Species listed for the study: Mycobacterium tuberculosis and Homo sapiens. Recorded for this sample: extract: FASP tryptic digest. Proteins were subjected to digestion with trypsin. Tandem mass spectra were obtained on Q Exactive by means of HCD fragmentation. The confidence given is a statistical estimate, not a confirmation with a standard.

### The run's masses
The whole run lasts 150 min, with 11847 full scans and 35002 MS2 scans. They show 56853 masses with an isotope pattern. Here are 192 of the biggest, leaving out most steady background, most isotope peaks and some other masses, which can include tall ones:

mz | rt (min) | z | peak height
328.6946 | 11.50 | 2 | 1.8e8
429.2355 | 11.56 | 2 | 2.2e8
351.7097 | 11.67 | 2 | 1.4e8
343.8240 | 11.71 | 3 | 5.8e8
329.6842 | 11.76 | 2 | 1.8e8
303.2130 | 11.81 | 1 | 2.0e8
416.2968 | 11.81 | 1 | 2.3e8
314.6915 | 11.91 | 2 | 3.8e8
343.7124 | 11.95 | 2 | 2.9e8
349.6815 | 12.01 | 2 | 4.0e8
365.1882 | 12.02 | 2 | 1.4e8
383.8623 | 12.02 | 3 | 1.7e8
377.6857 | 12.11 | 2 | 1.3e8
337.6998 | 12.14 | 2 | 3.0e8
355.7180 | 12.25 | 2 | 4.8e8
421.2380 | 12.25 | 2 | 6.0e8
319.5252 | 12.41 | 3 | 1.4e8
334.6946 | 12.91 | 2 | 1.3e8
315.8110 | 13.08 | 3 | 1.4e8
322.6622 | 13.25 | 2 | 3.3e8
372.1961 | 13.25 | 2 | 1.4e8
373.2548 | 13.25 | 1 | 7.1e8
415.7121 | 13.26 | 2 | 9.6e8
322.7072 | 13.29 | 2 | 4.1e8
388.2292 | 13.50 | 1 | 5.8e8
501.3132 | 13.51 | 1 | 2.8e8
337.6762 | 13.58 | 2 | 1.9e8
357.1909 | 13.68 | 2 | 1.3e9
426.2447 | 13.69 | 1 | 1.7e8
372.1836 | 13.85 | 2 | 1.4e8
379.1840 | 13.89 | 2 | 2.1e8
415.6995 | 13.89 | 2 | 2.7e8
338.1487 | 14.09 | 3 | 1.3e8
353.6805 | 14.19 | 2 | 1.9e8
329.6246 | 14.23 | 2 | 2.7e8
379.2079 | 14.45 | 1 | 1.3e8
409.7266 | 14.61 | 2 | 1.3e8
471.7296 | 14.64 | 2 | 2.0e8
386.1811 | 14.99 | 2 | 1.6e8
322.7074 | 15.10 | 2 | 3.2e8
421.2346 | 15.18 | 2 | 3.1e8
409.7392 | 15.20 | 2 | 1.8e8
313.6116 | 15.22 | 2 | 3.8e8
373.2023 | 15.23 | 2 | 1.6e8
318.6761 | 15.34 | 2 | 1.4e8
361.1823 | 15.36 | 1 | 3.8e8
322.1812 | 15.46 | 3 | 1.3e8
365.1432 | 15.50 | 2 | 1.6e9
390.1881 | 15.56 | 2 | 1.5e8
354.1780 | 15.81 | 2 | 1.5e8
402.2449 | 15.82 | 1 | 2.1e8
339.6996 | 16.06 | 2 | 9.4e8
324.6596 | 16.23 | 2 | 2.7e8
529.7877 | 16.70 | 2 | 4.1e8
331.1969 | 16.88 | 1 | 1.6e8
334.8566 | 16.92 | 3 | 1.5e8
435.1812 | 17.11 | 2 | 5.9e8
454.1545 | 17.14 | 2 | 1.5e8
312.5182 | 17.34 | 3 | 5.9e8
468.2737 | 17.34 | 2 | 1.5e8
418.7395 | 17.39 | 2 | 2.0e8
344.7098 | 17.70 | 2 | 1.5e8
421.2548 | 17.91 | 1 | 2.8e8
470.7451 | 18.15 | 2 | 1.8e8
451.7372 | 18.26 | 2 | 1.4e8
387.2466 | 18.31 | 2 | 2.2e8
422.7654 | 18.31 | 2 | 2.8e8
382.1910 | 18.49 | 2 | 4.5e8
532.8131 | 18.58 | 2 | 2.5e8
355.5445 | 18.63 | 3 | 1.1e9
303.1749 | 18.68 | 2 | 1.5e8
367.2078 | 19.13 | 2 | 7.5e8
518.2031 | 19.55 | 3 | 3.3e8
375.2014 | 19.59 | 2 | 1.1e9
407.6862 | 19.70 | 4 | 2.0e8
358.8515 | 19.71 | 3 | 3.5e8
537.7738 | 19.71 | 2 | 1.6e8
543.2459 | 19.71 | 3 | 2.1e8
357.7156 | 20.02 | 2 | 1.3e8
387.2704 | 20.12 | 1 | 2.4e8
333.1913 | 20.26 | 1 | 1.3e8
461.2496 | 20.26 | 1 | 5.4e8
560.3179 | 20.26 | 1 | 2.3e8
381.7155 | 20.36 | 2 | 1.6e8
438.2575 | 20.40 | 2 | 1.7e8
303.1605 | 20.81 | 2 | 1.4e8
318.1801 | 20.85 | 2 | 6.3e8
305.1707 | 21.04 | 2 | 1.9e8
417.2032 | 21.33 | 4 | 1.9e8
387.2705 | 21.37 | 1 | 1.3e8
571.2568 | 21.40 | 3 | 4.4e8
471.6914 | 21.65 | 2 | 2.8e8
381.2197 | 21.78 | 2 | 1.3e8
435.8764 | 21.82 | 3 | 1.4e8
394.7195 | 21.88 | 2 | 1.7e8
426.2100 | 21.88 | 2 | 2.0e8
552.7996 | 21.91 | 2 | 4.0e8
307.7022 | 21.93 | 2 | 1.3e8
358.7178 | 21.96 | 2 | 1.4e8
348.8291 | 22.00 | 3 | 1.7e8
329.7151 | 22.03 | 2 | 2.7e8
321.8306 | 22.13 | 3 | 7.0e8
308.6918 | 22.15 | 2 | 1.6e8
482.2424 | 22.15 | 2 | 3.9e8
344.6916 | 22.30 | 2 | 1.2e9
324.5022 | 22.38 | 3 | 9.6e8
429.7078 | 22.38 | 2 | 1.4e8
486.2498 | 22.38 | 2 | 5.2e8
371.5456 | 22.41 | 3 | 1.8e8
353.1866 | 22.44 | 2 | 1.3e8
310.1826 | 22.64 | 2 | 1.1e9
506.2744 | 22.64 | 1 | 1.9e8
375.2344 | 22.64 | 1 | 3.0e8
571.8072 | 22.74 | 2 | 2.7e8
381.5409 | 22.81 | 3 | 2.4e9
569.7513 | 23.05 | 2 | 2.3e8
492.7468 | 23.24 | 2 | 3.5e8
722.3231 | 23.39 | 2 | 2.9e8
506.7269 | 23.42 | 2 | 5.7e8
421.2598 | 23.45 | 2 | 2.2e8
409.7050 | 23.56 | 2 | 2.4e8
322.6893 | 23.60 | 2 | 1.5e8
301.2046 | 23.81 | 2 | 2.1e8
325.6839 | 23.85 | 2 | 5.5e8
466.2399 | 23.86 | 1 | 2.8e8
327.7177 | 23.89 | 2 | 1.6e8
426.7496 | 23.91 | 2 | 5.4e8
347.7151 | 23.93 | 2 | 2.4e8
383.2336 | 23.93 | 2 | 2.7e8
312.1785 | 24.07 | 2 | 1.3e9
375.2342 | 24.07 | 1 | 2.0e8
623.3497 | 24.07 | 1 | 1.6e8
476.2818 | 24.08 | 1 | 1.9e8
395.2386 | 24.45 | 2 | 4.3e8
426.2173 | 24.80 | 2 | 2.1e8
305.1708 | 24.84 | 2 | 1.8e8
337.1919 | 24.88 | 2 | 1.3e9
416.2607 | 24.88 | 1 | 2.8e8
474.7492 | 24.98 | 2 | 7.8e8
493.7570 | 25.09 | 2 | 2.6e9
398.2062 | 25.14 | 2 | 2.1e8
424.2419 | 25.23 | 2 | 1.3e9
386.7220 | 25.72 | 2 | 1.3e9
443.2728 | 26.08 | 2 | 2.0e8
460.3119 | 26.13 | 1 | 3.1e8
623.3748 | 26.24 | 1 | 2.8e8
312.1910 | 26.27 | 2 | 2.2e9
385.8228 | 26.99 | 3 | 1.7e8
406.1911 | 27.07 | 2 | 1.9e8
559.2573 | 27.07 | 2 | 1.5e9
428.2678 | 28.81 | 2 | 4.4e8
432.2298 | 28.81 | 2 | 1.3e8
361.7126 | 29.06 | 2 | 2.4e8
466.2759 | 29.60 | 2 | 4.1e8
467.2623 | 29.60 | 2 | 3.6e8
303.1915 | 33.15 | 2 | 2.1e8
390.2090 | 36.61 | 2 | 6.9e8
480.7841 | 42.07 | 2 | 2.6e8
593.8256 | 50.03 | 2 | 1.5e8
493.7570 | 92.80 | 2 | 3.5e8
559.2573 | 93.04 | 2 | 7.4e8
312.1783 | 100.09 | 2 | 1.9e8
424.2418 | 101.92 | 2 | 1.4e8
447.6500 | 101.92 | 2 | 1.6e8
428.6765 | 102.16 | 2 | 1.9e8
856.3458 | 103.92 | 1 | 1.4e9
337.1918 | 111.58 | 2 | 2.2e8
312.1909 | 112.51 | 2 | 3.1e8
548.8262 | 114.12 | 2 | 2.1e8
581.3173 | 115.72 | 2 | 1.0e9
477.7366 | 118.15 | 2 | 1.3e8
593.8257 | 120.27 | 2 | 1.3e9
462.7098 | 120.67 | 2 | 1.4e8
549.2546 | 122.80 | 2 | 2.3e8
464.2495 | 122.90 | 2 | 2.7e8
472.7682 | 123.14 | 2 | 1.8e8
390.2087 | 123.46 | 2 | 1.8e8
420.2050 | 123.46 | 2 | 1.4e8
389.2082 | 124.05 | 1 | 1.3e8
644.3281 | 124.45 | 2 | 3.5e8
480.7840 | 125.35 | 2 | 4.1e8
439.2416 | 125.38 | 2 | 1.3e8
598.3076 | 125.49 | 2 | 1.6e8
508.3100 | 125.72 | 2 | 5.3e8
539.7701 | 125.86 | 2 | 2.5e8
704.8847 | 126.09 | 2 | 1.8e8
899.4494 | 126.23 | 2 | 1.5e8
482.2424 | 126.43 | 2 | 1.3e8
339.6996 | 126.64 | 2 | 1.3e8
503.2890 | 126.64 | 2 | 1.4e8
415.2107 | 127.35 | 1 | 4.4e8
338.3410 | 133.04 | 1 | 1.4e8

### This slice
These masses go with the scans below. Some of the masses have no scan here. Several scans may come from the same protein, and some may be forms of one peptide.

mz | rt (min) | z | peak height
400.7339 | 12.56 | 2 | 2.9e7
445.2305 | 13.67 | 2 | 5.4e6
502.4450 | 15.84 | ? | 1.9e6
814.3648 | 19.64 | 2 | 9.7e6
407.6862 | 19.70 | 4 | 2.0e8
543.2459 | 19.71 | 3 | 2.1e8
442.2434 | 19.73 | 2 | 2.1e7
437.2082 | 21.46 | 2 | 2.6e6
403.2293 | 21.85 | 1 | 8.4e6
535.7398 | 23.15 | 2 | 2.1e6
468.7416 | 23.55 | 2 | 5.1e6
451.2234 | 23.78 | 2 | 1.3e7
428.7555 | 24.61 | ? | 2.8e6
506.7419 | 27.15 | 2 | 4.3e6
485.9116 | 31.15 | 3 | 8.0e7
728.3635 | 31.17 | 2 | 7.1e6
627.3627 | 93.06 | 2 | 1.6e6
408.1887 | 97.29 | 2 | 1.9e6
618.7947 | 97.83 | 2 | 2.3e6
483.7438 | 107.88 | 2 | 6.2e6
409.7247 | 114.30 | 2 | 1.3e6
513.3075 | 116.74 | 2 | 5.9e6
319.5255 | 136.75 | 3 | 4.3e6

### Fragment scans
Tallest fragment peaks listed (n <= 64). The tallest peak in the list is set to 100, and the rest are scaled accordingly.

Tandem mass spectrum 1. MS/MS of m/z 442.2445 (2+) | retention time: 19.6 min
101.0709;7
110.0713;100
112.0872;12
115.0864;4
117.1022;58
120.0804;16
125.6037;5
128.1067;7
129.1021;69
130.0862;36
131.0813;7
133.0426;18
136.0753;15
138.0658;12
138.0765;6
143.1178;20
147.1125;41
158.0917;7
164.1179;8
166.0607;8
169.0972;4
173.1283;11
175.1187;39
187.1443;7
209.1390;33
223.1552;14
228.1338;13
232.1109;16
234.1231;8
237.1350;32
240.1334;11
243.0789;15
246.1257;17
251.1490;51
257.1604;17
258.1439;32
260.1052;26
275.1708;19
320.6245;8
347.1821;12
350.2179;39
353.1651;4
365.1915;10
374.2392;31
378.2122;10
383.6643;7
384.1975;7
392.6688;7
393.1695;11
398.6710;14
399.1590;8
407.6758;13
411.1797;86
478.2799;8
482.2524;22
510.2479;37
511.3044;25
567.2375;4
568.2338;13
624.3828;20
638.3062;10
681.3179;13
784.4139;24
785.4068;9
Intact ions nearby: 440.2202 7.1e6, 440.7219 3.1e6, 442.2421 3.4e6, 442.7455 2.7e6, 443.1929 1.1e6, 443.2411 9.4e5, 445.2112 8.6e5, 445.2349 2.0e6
Peptide: VC(+57.02)LHVQK [99%]
Labelled peaks: 147.1125 y1 +K, 275.1708 y2 +Q, 374.2392 y3 +V, 624.3828 y5 +LH, 784.4139 y6 +C(+57.02), 260.1052 b2 +VC(+57.02), 510.2479 b4 +LH, 129.1021 y1-H2O, 130.0862 y1-NH3, 257.1604 y2-H2O, 258.1439 y2-NH3, 384.1975 y6-NH3++, 232.1109 a2, 482.2524 a4, 350.2179 int LHV, 365.1915 int HVQ, 411.1797 int C(+57.02)LH, 478.2799 int LHVQ, 101.0709 Imm-Q, 110.0713 Imm-H, 133.0426 Imm-C(cam)

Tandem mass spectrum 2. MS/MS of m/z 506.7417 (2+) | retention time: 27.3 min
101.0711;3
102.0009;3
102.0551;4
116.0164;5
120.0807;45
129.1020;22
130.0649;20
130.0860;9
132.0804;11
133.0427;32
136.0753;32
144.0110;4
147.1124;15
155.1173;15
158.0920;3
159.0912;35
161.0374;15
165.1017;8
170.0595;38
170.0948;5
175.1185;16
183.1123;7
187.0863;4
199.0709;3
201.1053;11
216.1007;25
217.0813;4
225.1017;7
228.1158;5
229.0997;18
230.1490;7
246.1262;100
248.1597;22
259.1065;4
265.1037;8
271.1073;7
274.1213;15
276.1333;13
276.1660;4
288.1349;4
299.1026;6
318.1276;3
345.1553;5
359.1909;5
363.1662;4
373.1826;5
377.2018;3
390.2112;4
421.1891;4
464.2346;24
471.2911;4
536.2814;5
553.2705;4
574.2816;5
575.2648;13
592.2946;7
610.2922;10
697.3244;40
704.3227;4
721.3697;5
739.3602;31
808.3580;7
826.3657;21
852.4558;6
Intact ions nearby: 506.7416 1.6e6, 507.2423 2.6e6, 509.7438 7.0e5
Peptide: C(+57.02)LFC(+57.02)VWK [98%]
Labelled peaks: 147.1124 y1 +K, 592.2946 y4 +C(+57.02)VW, 739.3602 y5 +F, 274.1213 b2 +C(+57.02)L, 421.1891 b3 +F, 129.1020 y1-H2O, 130.0860 y1-NH3, 574.2816 y4-H2O, 575.2648 y4-NH3, 288.1349 y4-NH3++, 133.0427 a1, 246.1262 a2, 120.0807 Imm-F, 159.0912 Imm-W

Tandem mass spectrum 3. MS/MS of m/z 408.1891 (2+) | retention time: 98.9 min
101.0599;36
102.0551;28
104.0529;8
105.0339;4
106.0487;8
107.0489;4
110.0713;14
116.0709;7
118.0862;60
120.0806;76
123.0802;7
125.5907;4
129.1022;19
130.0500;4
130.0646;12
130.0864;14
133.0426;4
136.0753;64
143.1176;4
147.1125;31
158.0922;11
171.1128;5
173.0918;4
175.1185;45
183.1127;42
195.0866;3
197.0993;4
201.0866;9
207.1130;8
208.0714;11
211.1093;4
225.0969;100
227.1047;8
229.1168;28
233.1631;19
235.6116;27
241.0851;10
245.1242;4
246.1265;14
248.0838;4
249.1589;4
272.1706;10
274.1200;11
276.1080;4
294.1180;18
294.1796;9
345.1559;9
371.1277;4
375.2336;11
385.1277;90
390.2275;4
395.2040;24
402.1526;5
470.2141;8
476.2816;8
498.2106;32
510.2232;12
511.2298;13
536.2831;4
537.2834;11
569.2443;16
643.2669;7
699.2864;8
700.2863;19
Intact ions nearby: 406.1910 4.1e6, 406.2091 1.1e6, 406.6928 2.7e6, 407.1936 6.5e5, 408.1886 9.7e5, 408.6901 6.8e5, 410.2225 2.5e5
Peptide: SHC(+57.02)IAEV [95%]
Labelled peaks: 118.0862 y1 +V, 225.0969 b2 +SH, 385.1277 b3 +C(+57.02), 498.2106 b4 +I, 569.2443 b5 +A, 229.1168 y2-H2O, 470.2141 a4, 345.1559 int C(+57.02)IA, 102.0551 Imm-E, 110.0713 Imm-H, 133.0426 Imm-C(cam)

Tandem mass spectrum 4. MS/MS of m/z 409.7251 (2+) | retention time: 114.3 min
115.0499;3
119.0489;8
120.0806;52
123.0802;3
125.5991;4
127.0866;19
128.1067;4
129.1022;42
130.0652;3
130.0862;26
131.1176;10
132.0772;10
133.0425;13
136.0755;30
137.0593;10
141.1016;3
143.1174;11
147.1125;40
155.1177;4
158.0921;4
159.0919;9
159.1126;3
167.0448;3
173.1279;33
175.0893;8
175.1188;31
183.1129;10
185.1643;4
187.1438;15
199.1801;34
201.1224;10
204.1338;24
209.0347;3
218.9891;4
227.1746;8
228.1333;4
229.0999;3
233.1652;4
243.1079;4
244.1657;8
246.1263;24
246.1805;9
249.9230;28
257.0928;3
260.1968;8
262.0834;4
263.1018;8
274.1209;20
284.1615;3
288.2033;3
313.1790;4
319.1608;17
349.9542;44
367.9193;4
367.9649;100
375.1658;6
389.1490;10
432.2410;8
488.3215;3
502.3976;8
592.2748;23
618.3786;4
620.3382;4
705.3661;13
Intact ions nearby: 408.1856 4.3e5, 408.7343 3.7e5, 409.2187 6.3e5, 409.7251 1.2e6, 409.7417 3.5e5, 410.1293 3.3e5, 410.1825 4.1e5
Peptide: LLC(+57.02)LDGK [99%]
Labelled peaks: 147.1125 y1 +K, 204.1338 y2 +G, 319.1608 y3 +D, 432.2410 y4 +L, 592.2748 y5 +C(+57.02), 227.1746 b2 +LL, 129.1022 y1-H2O, 130.0862 y1-NH3, 199.1801 a2, 389.1490 int C(+57.02)LD, 133.0425 Imm-C(cam)

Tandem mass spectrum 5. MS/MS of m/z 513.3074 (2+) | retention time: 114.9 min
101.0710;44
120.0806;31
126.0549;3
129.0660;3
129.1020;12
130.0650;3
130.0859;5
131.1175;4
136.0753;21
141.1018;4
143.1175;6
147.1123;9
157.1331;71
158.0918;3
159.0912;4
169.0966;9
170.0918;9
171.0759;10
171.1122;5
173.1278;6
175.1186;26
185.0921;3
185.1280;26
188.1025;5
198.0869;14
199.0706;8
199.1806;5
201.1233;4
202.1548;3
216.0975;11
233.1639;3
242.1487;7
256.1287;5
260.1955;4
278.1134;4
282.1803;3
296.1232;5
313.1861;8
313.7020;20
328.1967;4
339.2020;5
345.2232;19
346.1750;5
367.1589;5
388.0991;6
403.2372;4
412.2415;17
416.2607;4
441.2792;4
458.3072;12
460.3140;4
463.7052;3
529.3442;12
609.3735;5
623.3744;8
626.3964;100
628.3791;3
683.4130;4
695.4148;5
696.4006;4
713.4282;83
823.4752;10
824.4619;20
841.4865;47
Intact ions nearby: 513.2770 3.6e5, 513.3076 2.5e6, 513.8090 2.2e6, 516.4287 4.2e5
Peptide: ALQSPALGLR [99%]
Labelled peaks: 175.1186 y1 +R, 345.2232 y3 +GL, 458.3072 y4 +L, 529.3442 y5 +A, 626.3964 y6 +P, 313.7020 y6++, 713.4282 y7 +S, 841.4865 y8 +Q, 185.1280 b2 +AL, 313.1861 b3 +Q, 158.0918 y1-NH3, 328.1967 y3-NH3, 441.2792 y4-NH3, 609.3735 y6-NH3, 695.4148 y7-H2O, 696.4006 y7-NH3, 823.4752 y8-H2O, 824.4619 y8-NH3, 412.2415 y8-H2O++, 157.1331 a2, 141.1018 int PA-CO, 143.1175 int LG-CO, 169.0966 int PA, 171.1122 int LG, 185.0921 int SP, 188.1025 int QS-CO, 198.0869 int QS-H2O, 216.0975 int QS, 242.1487 int LQ, 256.1287 int SPA, 282.1803 int PAL, 339.2020 int PALG, 101.0710 Imm-Q

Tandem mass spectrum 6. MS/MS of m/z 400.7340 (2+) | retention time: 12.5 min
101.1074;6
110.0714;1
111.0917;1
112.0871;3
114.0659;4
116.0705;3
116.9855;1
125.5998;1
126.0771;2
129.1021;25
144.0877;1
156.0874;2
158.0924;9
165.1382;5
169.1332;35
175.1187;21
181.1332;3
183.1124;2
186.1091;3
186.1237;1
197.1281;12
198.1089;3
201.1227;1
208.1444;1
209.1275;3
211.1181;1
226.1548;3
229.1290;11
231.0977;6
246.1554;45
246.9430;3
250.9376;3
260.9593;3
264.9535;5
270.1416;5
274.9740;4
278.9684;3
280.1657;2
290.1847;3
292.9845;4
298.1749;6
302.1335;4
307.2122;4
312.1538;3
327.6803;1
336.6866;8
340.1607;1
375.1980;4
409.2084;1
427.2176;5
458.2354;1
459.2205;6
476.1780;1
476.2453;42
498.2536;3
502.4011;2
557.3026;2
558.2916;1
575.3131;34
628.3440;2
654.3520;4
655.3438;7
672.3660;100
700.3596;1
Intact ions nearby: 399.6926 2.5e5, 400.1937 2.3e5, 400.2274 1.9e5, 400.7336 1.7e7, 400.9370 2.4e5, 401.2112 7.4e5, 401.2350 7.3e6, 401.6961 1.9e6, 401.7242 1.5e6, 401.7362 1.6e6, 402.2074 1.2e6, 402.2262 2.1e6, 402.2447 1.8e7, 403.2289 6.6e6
Peptide: KPVTEAR [99%]
Labelled peaks: 175.1187 y1 +R, 246.1554 y2 +A, 375.1980 y3 +E, 476.2453 y4 +T, 575.3131 y5 +V, 672.3660 y6 +P, 336.6866 y6++, 226.1548 b2 +KP, 158.0924 y1-NH3, 229.1290 y2-NH3, 458.2354 y4-H2O, 459.2205 y4-NH3, 557.3026 y5-H2O, 558.2916 y5-NH3, 654.3520 y6-H2O, 655.3438 y6-NH3, 327.6803 y6-H2O++, 208.1444 b2-H2O, 209.1275 b2-NH3, 307.2122 b3-H2O, 101.1074 a1, 169.1332 int PV-CO, 183.1124 int VT-H2O, 197.1281 int PV, 201.1227 int VT, 231.0977 int TE, 280.1657 int PVT-H2O, 298.1749 int PVT, 302.1335 int TEA, 427.2176 int PVTE, 498.2536 int PVTEA, 112.0871 Imm-R-NH3

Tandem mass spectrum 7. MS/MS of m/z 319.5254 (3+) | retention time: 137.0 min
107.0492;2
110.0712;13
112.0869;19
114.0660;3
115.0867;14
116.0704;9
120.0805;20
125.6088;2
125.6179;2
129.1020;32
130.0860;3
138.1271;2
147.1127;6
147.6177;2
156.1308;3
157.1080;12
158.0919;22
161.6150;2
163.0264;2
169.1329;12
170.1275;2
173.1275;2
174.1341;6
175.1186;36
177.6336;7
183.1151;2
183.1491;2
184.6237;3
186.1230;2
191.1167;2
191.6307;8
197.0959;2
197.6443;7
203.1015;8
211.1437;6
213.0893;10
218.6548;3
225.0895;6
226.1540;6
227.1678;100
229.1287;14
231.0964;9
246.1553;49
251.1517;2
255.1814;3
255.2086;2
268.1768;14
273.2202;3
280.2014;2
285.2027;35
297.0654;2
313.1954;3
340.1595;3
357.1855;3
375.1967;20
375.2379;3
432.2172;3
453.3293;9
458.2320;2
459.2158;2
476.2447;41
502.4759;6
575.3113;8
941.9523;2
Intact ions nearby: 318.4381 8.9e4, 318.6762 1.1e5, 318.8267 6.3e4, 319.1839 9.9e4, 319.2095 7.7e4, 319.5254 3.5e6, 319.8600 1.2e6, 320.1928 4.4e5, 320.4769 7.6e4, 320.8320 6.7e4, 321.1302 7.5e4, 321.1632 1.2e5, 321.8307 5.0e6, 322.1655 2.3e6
Relative to scan 6, the neutral mass is about 156.10 Da heavier. Shared peaks include scan 6's y1, y2, y3, y4 and y5.
Peptide: RKPVTEAR [99%]
Labelled peaks: 175.1186 y1 +R, 246.1553 y2 +A, 375.1967 y3 +E, 476.2447 y4 +T, 575.3113 y5 +V, 285.2027 b2 +RK, 191.6307 b3++ +P, 157.1080 y1-H2O, 158.0919 y1-NH3, 229.1287 y2-NH3, 357.1855 y3-H2O, 458.2320 y4-H2O, 459.2158 y4-NH3, 268.1768 b2-NH3, 183.1151 b3-NH3++, 112.0869 Imm-R-NH3

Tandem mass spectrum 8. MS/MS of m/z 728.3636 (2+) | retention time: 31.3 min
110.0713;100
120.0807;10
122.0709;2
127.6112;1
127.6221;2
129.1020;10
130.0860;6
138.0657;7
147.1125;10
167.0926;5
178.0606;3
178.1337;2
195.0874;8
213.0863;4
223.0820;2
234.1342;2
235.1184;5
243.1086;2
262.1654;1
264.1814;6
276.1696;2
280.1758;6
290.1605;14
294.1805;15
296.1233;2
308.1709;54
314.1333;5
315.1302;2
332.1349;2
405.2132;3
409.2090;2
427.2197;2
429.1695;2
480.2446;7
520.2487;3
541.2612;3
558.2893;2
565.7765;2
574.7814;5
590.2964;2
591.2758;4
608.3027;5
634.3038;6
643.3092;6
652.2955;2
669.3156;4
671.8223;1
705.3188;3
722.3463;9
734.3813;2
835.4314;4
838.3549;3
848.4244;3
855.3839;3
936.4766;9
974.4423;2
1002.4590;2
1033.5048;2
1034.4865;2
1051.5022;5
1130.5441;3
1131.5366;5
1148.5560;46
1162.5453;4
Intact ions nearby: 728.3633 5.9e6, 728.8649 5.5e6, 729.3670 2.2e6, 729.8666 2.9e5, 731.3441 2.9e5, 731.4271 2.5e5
Peptide: LGHPDTLNQGEFK [99%]
Labelled peaks: 147.1125 y1 +K, 294.1805 y2 +F, 480.2446 y4 +GE, 608.3027 y5 +Q, 722.3463 y6 +N, 835.4314 y7 +L, 936.4766 y8 +T, 1051.5022 y9 +D, 1148.5560 y10 +P, 574.7814 y10++, 643.3092 y11++ +H, 671.8223 y12++ +G, 308.1709 b3 +LGH, 520.2487 b5 +PD, 734.3813 b7 +TL, 848.4244 b8 +N, 1033.5048 b10 +QG, 1162.5453 b11 +E, 129.1020 y1-H2O, 130.0860 y1-NH3, 276.1696 y2-H2O, 405.2132 y3-H2O, 590.2964 y5-H2O, 591.2758 y5-NH3, 705.3188 y6-NH3, 409.2090 y7-H2O++, 1034.4865 y9-NH3, 1130.5441 y10-H2O, 1131.5366 y10-NH3, 565.7765 y10-H2O++, 634.3038 y11-H2O++, 290.1605 b3-H2O, 280.1758 a3, 167.0926 int GH-CO, 195.0874 int GH, 213.0863 int PD, 235.1184 int HP, 243.1086 int NQ, 296.1233 int PDT-H2O, 314.1333 int PDT, 315.1302 int QGE, 427.2197 int PDTL, 429.1695 int NQGE, 541.2612 int PDTLN, 669.3156 int PDTLNQ, 110.0713 Imm-H, 120.0807 Imm-F

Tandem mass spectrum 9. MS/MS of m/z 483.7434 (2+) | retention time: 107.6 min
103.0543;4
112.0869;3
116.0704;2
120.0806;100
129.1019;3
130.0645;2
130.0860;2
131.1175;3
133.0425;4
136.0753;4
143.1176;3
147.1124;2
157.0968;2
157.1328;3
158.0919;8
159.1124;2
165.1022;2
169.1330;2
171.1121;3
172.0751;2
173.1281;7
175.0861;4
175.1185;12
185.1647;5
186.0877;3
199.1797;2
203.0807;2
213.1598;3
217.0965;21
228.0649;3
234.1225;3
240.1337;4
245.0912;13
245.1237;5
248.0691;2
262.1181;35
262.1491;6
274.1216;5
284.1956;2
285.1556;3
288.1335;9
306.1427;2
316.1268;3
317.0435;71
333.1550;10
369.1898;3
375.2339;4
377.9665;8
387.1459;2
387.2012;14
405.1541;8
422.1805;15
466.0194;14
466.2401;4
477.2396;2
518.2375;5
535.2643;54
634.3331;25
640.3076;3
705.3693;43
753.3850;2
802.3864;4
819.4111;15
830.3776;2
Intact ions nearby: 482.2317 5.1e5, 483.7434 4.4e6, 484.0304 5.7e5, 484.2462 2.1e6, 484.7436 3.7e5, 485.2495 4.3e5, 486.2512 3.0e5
Peptide: FNAVC(+57.02)LSR [55%] / FNAVLC(+57.02)SR [35%]
Labelled peaks under the best match: 175.1185 y1 +R, 262.1491 y2 +S, 375.2339 y3 +L, 535.2643 y4 +C(+57.02), 634.3331 y5 +V, 705.3693 y6 +A, 819.4111 y7 +N, 262.1181 b2 +FN, 333.1550 b3 +A, 158.0919 y1-NH3, 245.1237 y2-NH3, 518.2375 y4-NH3, 802.3864 y7-NH3, 245.0912 b2-NH3, 316.1268 b3-NH3, 234.1225 a2, 143.1176 int AV-CO, 171.1121 int AV, 186.0877 int NA, 274.1216 int C(+57.02)L, 285.1556 int NAV, 112.0869 Imm-R-NH3, 120.0806 Imm-F, 133.0425 Imm-C(cam)

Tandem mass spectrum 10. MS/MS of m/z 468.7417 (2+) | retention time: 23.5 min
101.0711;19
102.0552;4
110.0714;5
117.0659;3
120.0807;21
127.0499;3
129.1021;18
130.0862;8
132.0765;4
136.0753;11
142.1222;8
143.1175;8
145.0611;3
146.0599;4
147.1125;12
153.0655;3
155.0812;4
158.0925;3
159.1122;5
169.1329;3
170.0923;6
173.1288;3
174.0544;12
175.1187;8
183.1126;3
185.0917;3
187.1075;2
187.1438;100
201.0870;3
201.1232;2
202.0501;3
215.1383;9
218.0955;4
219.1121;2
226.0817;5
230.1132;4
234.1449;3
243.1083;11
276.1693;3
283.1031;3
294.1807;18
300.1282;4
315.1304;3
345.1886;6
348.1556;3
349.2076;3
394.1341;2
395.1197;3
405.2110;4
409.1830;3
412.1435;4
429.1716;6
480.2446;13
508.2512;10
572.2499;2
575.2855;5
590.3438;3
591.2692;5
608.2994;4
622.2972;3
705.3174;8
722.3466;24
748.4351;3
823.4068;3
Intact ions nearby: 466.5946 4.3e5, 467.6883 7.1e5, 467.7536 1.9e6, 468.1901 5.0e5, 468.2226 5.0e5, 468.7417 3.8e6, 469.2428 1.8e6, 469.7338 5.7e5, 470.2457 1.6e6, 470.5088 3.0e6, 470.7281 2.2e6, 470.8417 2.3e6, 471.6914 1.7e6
Relative to scan 8, the neutral mass is about 519.24 Da lighter. Shared peaks include scan 8's y1, y2, y4, y5 and y6. Moved by the same mass: that scan's b7 to 215.1383 (b2 here).
Peptide: TLNQGEFK [99%]
Labelled peaks: 147.1125 y1 +K, 294.1807 y2 +F, 480.2446 y4 +GE, 608.2994 y5 +Q, 722.3466 y6 +N, 215.1383 b2 +TL, 129.1021 y1-H2O, 130.0862 y1-NH3, 276.1693 y2-H2O, 405.2110 y3-H2O, 705.3174 y6-NH3, 187.1438 a2, 243.1083 int NQ, 300.1282 int NQG, 315.1304 int QGE, 429.1716 int NQGE, 101.0711 Imm-Q, 102.0552 Imm-E, 120.0807 Imm-F

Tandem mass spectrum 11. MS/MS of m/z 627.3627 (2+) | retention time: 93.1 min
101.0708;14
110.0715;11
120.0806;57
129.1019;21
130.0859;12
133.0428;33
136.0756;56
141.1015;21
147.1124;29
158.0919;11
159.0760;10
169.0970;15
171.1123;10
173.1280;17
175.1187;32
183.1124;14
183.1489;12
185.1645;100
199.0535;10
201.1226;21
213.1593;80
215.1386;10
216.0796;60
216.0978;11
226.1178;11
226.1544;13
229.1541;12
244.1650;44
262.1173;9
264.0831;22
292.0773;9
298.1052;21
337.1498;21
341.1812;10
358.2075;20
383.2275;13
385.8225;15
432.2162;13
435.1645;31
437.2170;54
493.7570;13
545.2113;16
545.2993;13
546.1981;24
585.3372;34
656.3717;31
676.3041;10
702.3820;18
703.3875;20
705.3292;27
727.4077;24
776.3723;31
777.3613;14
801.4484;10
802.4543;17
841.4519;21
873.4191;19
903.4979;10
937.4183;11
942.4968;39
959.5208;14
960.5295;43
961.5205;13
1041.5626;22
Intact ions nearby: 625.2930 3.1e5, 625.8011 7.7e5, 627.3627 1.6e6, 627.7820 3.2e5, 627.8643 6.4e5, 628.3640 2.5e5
Peptide: LVVTNAAGGLNPK [99%]
Labelled peaks: 147.1124 y1 +K, 244.1650 y2 +P, 358.2075 y3 +N, 585.3372 y6 +GGL, 656.3717 y7 +A, 727.4077 y8 +A, 841.4519 y9 +N, 942.4968 y10 +T, 1041.5626 y11 +V, 213.1593 b2 +LV, 129.1019 y1-H2O, 130.0859 y1-NH3, 226.1544 y2-H2O, 341.1812 y3-NH3, 185.1645 a2

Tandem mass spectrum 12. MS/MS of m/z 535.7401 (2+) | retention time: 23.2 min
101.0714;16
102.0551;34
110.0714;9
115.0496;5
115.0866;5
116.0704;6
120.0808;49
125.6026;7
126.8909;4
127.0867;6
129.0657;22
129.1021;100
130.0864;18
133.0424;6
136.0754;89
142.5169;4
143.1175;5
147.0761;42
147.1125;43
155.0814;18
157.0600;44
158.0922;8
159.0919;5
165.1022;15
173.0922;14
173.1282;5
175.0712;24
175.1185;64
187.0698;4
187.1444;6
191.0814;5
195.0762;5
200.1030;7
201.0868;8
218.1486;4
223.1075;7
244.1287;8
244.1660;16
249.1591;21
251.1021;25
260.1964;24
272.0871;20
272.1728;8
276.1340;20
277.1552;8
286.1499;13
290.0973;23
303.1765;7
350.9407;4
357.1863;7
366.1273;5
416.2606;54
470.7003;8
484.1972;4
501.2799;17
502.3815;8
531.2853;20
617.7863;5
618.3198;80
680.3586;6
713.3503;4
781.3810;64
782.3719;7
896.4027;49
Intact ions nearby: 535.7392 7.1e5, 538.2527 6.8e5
Peptide: SSDYSDLQR [99%]
Labelled peaks: 175.1185 y1 +R, 303.1765 y2 +Q, 416.2606 y3 +L, 531.2853 y4 +D, 618.3198 y5 +S, 781.3810 y6 +Y, 896.4027 y7 +D, 175.0712 b2 +SS, 290.0973 b3 +D, 158.0922 y1-NH3, 286.1499 y2-NH3, 157.0600 b2-H2O, 272.0871 b3-H2O, 147.0761 a2, 223.1075 int YS-CO, 251.1021 int YS, 366.1273 int SDY, 101.0714 Imm-Q, 136.0754 Imm-Y

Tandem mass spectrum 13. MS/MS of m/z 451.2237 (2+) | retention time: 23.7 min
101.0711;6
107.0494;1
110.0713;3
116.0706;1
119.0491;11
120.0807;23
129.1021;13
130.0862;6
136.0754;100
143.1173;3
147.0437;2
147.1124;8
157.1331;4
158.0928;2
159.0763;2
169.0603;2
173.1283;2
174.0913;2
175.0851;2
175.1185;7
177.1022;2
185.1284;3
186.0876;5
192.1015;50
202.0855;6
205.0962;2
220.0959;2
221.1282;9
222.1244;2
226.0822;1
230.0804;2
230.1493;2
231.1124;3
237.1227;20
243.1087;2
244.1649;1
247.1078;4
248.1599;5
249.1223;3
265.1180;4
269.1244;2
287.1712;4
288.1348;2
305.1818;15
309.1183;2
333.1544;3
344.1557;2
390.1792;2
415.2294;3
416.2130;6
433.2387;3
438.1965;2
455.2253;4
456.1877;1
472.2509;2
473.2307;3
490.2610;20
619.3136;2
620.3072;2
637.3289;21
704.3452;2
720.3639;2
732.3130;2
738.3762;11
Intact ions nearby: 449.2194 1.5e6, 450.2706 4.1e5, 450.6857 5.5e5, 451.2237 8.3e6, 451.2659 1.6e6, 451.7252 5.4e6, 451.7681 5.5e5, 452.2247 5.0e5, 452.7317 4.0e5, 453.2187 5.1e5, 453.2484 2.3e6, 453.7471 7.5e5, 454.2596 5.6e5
Peptide: YTEGIYR [85%]
Labelled peaks: 175.1185 y1 +R, 637.3289 y5, 738.3762 y6 +T, 265.1180 b2 +YT, 158.0928 y1-NH3, 619.3136 y5-H2O, 620.3072 y5-NH3, 720.3639 y6-H2O, 247.1078 b2-H2O, 237.1227 a2, 136.0754 Imm-Y

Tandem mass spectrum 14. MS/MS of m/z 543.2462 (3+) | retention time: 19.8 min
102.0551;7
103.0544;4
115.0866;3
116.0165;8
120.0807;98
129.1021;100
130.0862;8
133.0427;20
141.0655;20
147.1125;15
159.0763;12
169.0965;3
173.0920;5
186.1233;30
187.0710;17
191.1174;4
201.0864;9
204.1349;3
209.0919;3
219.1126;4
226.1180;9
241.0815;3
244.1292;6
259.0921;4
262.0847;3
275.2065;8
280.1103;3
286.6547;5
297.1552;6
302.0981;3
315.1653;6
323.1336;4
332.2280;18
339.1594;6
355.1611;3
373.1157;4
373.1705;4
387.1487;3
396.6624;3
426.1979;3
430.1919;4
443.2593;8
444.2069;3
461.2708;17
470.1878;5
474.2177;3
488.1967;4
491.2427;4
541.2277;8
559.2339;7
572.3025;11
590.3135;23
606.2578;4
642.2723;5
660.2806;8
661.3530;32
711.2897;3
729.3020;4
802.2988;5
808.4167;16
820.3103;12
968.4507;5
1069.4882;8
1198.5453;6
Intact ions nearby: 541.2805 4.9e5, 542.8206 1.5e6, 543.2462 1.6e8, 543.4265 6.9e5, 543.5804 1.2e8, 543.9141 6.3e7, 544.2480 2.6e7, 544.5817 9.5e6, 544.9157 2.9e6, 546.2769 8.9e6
Peptide: ADDKETC(+57.02)FAEEGKK [99%]
Labelled peaks: 147.1125 y1 +K, 275.2065 y2 +K, 332.2280 y3 +G, 461.2708 y4 +E, 590.3135 y5 +E, 661.3530 y6 +A, 808.4167 y7 +F, 968.4507 y8 +C(+57.02), 1069.4882 y9 +T, 1198.5453 y10 +E, 187.0710 b2 +AD, 302.0981 b3 +D, 430.1919 b4 +K, 559.2339 b5 +E, 660.2806 b6 +T, 820.3103 b7 +C(+57.02), 129.1021 y1-H2O, 130.0862 y1-NH3, 443.2593 y4-H2O, 572.3025 y5-H2O, 286.6547 y5-H2O++, 541.2277 b5-H2O, 642.2723 b6-H2O, 802.2988 b7-H2O, 159.0763 a2, 173.0920 int AE-CO, 186.1233 int GK, 191.1174 int FA-CO, 201.0864 int AE, 219.1126 int FA, 241.0815 int EE-H2O, 244.1292 int DK, 259.0921 int EE, 262.0847 int TC(+57.02), 297.1552 int EGK-H2O, 315.1653 int EGK, 355.1611 int DKE-H2O, 373.1705 int DKE, 387.1487 int AEEG, 444.2069 int EEGK, 474.2177 int DKET, 488.1967 int DDKE, 102.0551 Imm-E, 120.0807 Imm-F, 133.0427 Imm-C(cam)

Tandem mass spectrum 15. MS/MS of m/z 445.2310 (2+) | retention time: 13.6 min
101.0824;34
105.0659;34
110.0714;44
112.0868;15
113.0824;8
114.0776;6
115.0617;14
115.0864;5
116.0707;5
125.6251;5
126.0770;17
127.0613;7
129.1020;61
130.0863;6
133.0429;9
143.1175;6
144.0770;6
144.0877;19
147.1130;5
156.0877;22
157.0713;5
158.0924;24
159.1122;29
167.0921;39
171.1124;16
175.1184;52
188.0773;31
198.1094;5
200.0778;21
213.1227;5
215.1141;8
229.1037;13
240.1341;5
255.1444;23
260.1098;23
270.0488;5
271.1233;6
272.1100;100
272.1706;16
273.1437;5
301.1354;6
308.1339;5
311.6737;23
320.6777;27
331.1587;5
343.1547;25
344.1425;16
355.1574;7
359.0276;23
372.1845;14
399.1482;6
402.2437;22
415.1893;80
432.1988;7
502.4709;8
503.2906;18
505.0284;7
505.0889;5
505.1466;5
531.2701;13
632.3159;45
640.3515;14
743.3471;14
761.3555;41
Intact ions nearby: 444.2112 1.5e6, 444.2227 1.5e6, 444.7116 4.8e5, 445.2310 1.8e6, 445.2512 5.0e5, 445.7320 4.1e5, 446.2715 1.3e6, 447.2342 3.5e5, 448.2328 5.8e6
Peptide: KETVC(+57.02)PR [99%]
Labelled peaks: 175.1184 y1 +R, 272.1706 y2 +P, 432.1988 y3 +C(+57.02), 531.2701 y4 +V, 632.3159 y5 +T, 761.3555 y6 +E, 158.0924 y1-NH3, 255.1444 y2-NH3, 743.3471 y6-H2O, 240.1341 b2-H2O, 301.1354 b5-NH3++, 112.0868 Imm-R-NH3, 133.0429 Imm-C(cam)

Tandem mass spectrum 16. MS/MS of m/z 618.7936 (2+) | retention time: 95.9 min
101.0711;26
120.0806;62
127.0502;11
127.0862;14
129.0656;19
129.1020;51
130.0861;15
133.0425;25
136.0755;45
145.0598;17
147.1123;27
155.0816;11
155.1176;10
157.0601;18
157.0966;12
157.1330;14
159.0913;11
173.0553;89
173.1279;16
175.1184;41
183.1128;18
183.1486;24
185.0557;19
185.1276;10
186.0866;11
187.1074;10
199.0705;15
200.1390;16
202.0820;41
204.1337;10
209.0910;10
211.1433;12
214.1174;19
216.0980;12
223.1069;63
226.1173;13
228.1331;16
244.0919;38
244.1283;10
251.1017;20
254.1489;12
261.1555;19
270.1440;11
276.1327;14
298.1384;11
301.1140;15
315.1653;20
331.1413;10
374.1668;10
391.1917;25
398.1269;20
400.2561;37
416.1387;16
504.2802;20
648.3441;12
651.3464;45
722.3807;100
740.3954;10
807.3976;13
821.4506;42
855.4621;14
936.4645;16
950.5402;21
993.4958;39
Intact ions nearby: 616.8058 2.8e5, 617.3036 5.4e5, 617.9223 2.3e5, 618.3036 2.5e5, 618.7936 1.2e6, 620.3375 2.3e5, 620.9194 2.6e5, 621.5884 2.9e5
Peptide: DGAGDVAFIRES [99%]
Labelled peaks: 391.1917 y3 +RES, 504.2802 y4 +I, 651.3464 y5 +F, 722.3807 y6 +A, 821.4506 y7 +V, 936.4645 y8 +D, 993.4958 y9 +G, 173.0553 b2 +DG, 244.0919 b3 +A, 301.1140 b4 +G, 416.1387 b5 +D, 374.1668 y3-NH3, 398.1269 b5-H2O, 145.0598 a2, 216.0980 a3, 186.0866 int GAG, 120.0806 Imm-F

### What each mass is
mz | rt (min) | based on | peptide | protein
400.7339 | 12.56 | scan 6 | KPVTEAR | LTF
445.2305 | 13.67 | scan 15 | KETVC(+57.02)PR | CAMP
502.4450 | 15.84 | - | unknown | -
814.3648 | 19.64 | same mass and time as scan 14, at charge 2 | ADDKETC(+57.02)FAEEGKK | ALB
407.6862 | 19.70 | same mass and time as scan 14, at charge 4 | ADDKETC(+57.02)FAEEGKK | ALB
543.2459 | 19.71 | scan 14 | ADDKETC(+57.02)FAEEGKK | ALB
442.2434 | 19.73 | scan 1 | VC(+57.02)LHVQK | ITGAM
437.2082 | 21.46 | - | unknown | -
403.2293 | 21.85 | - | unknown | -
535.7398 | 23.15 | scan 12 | SSDYSDLQR | VASP
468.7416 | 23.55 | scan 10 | TLNQGEFK | S100A9
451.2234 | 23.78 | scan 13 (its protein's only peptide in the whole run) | YTEGIYR | MYO9A (or a close relative) (rests on one peptide)
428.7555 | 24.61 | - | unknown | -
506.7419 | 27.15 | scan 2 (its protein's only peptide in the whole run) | C(+57.02)LFC(+57.02)VWK | UGT2B4 (rests on one peptide)
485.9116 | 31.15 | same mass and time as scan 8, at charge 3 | LGHPDTLNQGEFK | S100A9
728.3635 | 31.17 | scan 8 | LGHPDTLNQGEFK | S100A9
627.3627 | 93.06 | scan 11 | LVVTNAAGGLNPK | PNP
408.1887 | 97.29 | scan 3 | SHC(+57.02)IAEV | ALB
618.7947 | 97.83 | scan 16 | DGAGDVAFIRES | LTF
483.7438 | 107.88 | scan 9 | FNAVC(+57.02)LSR (uncertain) | -
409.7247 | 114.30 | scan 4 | LLC(+57.02)LDGK | LTF
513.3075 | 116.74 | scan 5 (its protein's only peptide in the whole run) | ALQSPALGLR | IQGAP1 (rests on one peptide)
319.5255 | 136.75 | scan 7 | RKPVTEAR | LTF

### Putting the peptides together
- Scans 3 and 14: 2 peptides of Albumin (ALB, P02768). These scans cover residues 311-317 and 585-598 of its 609 residues.
- Scans 4, 6, 7 and 16: 4 peptides of Lactotransferrin (LTF, P02788). These scans cover residues 220-231 and 592-606 of its 710 residues.
- Scans 8 and 10: 2 peptides of Protein S100-A9 (S100A9, P06702). These scans cover residues 26-38 of its 114 residues.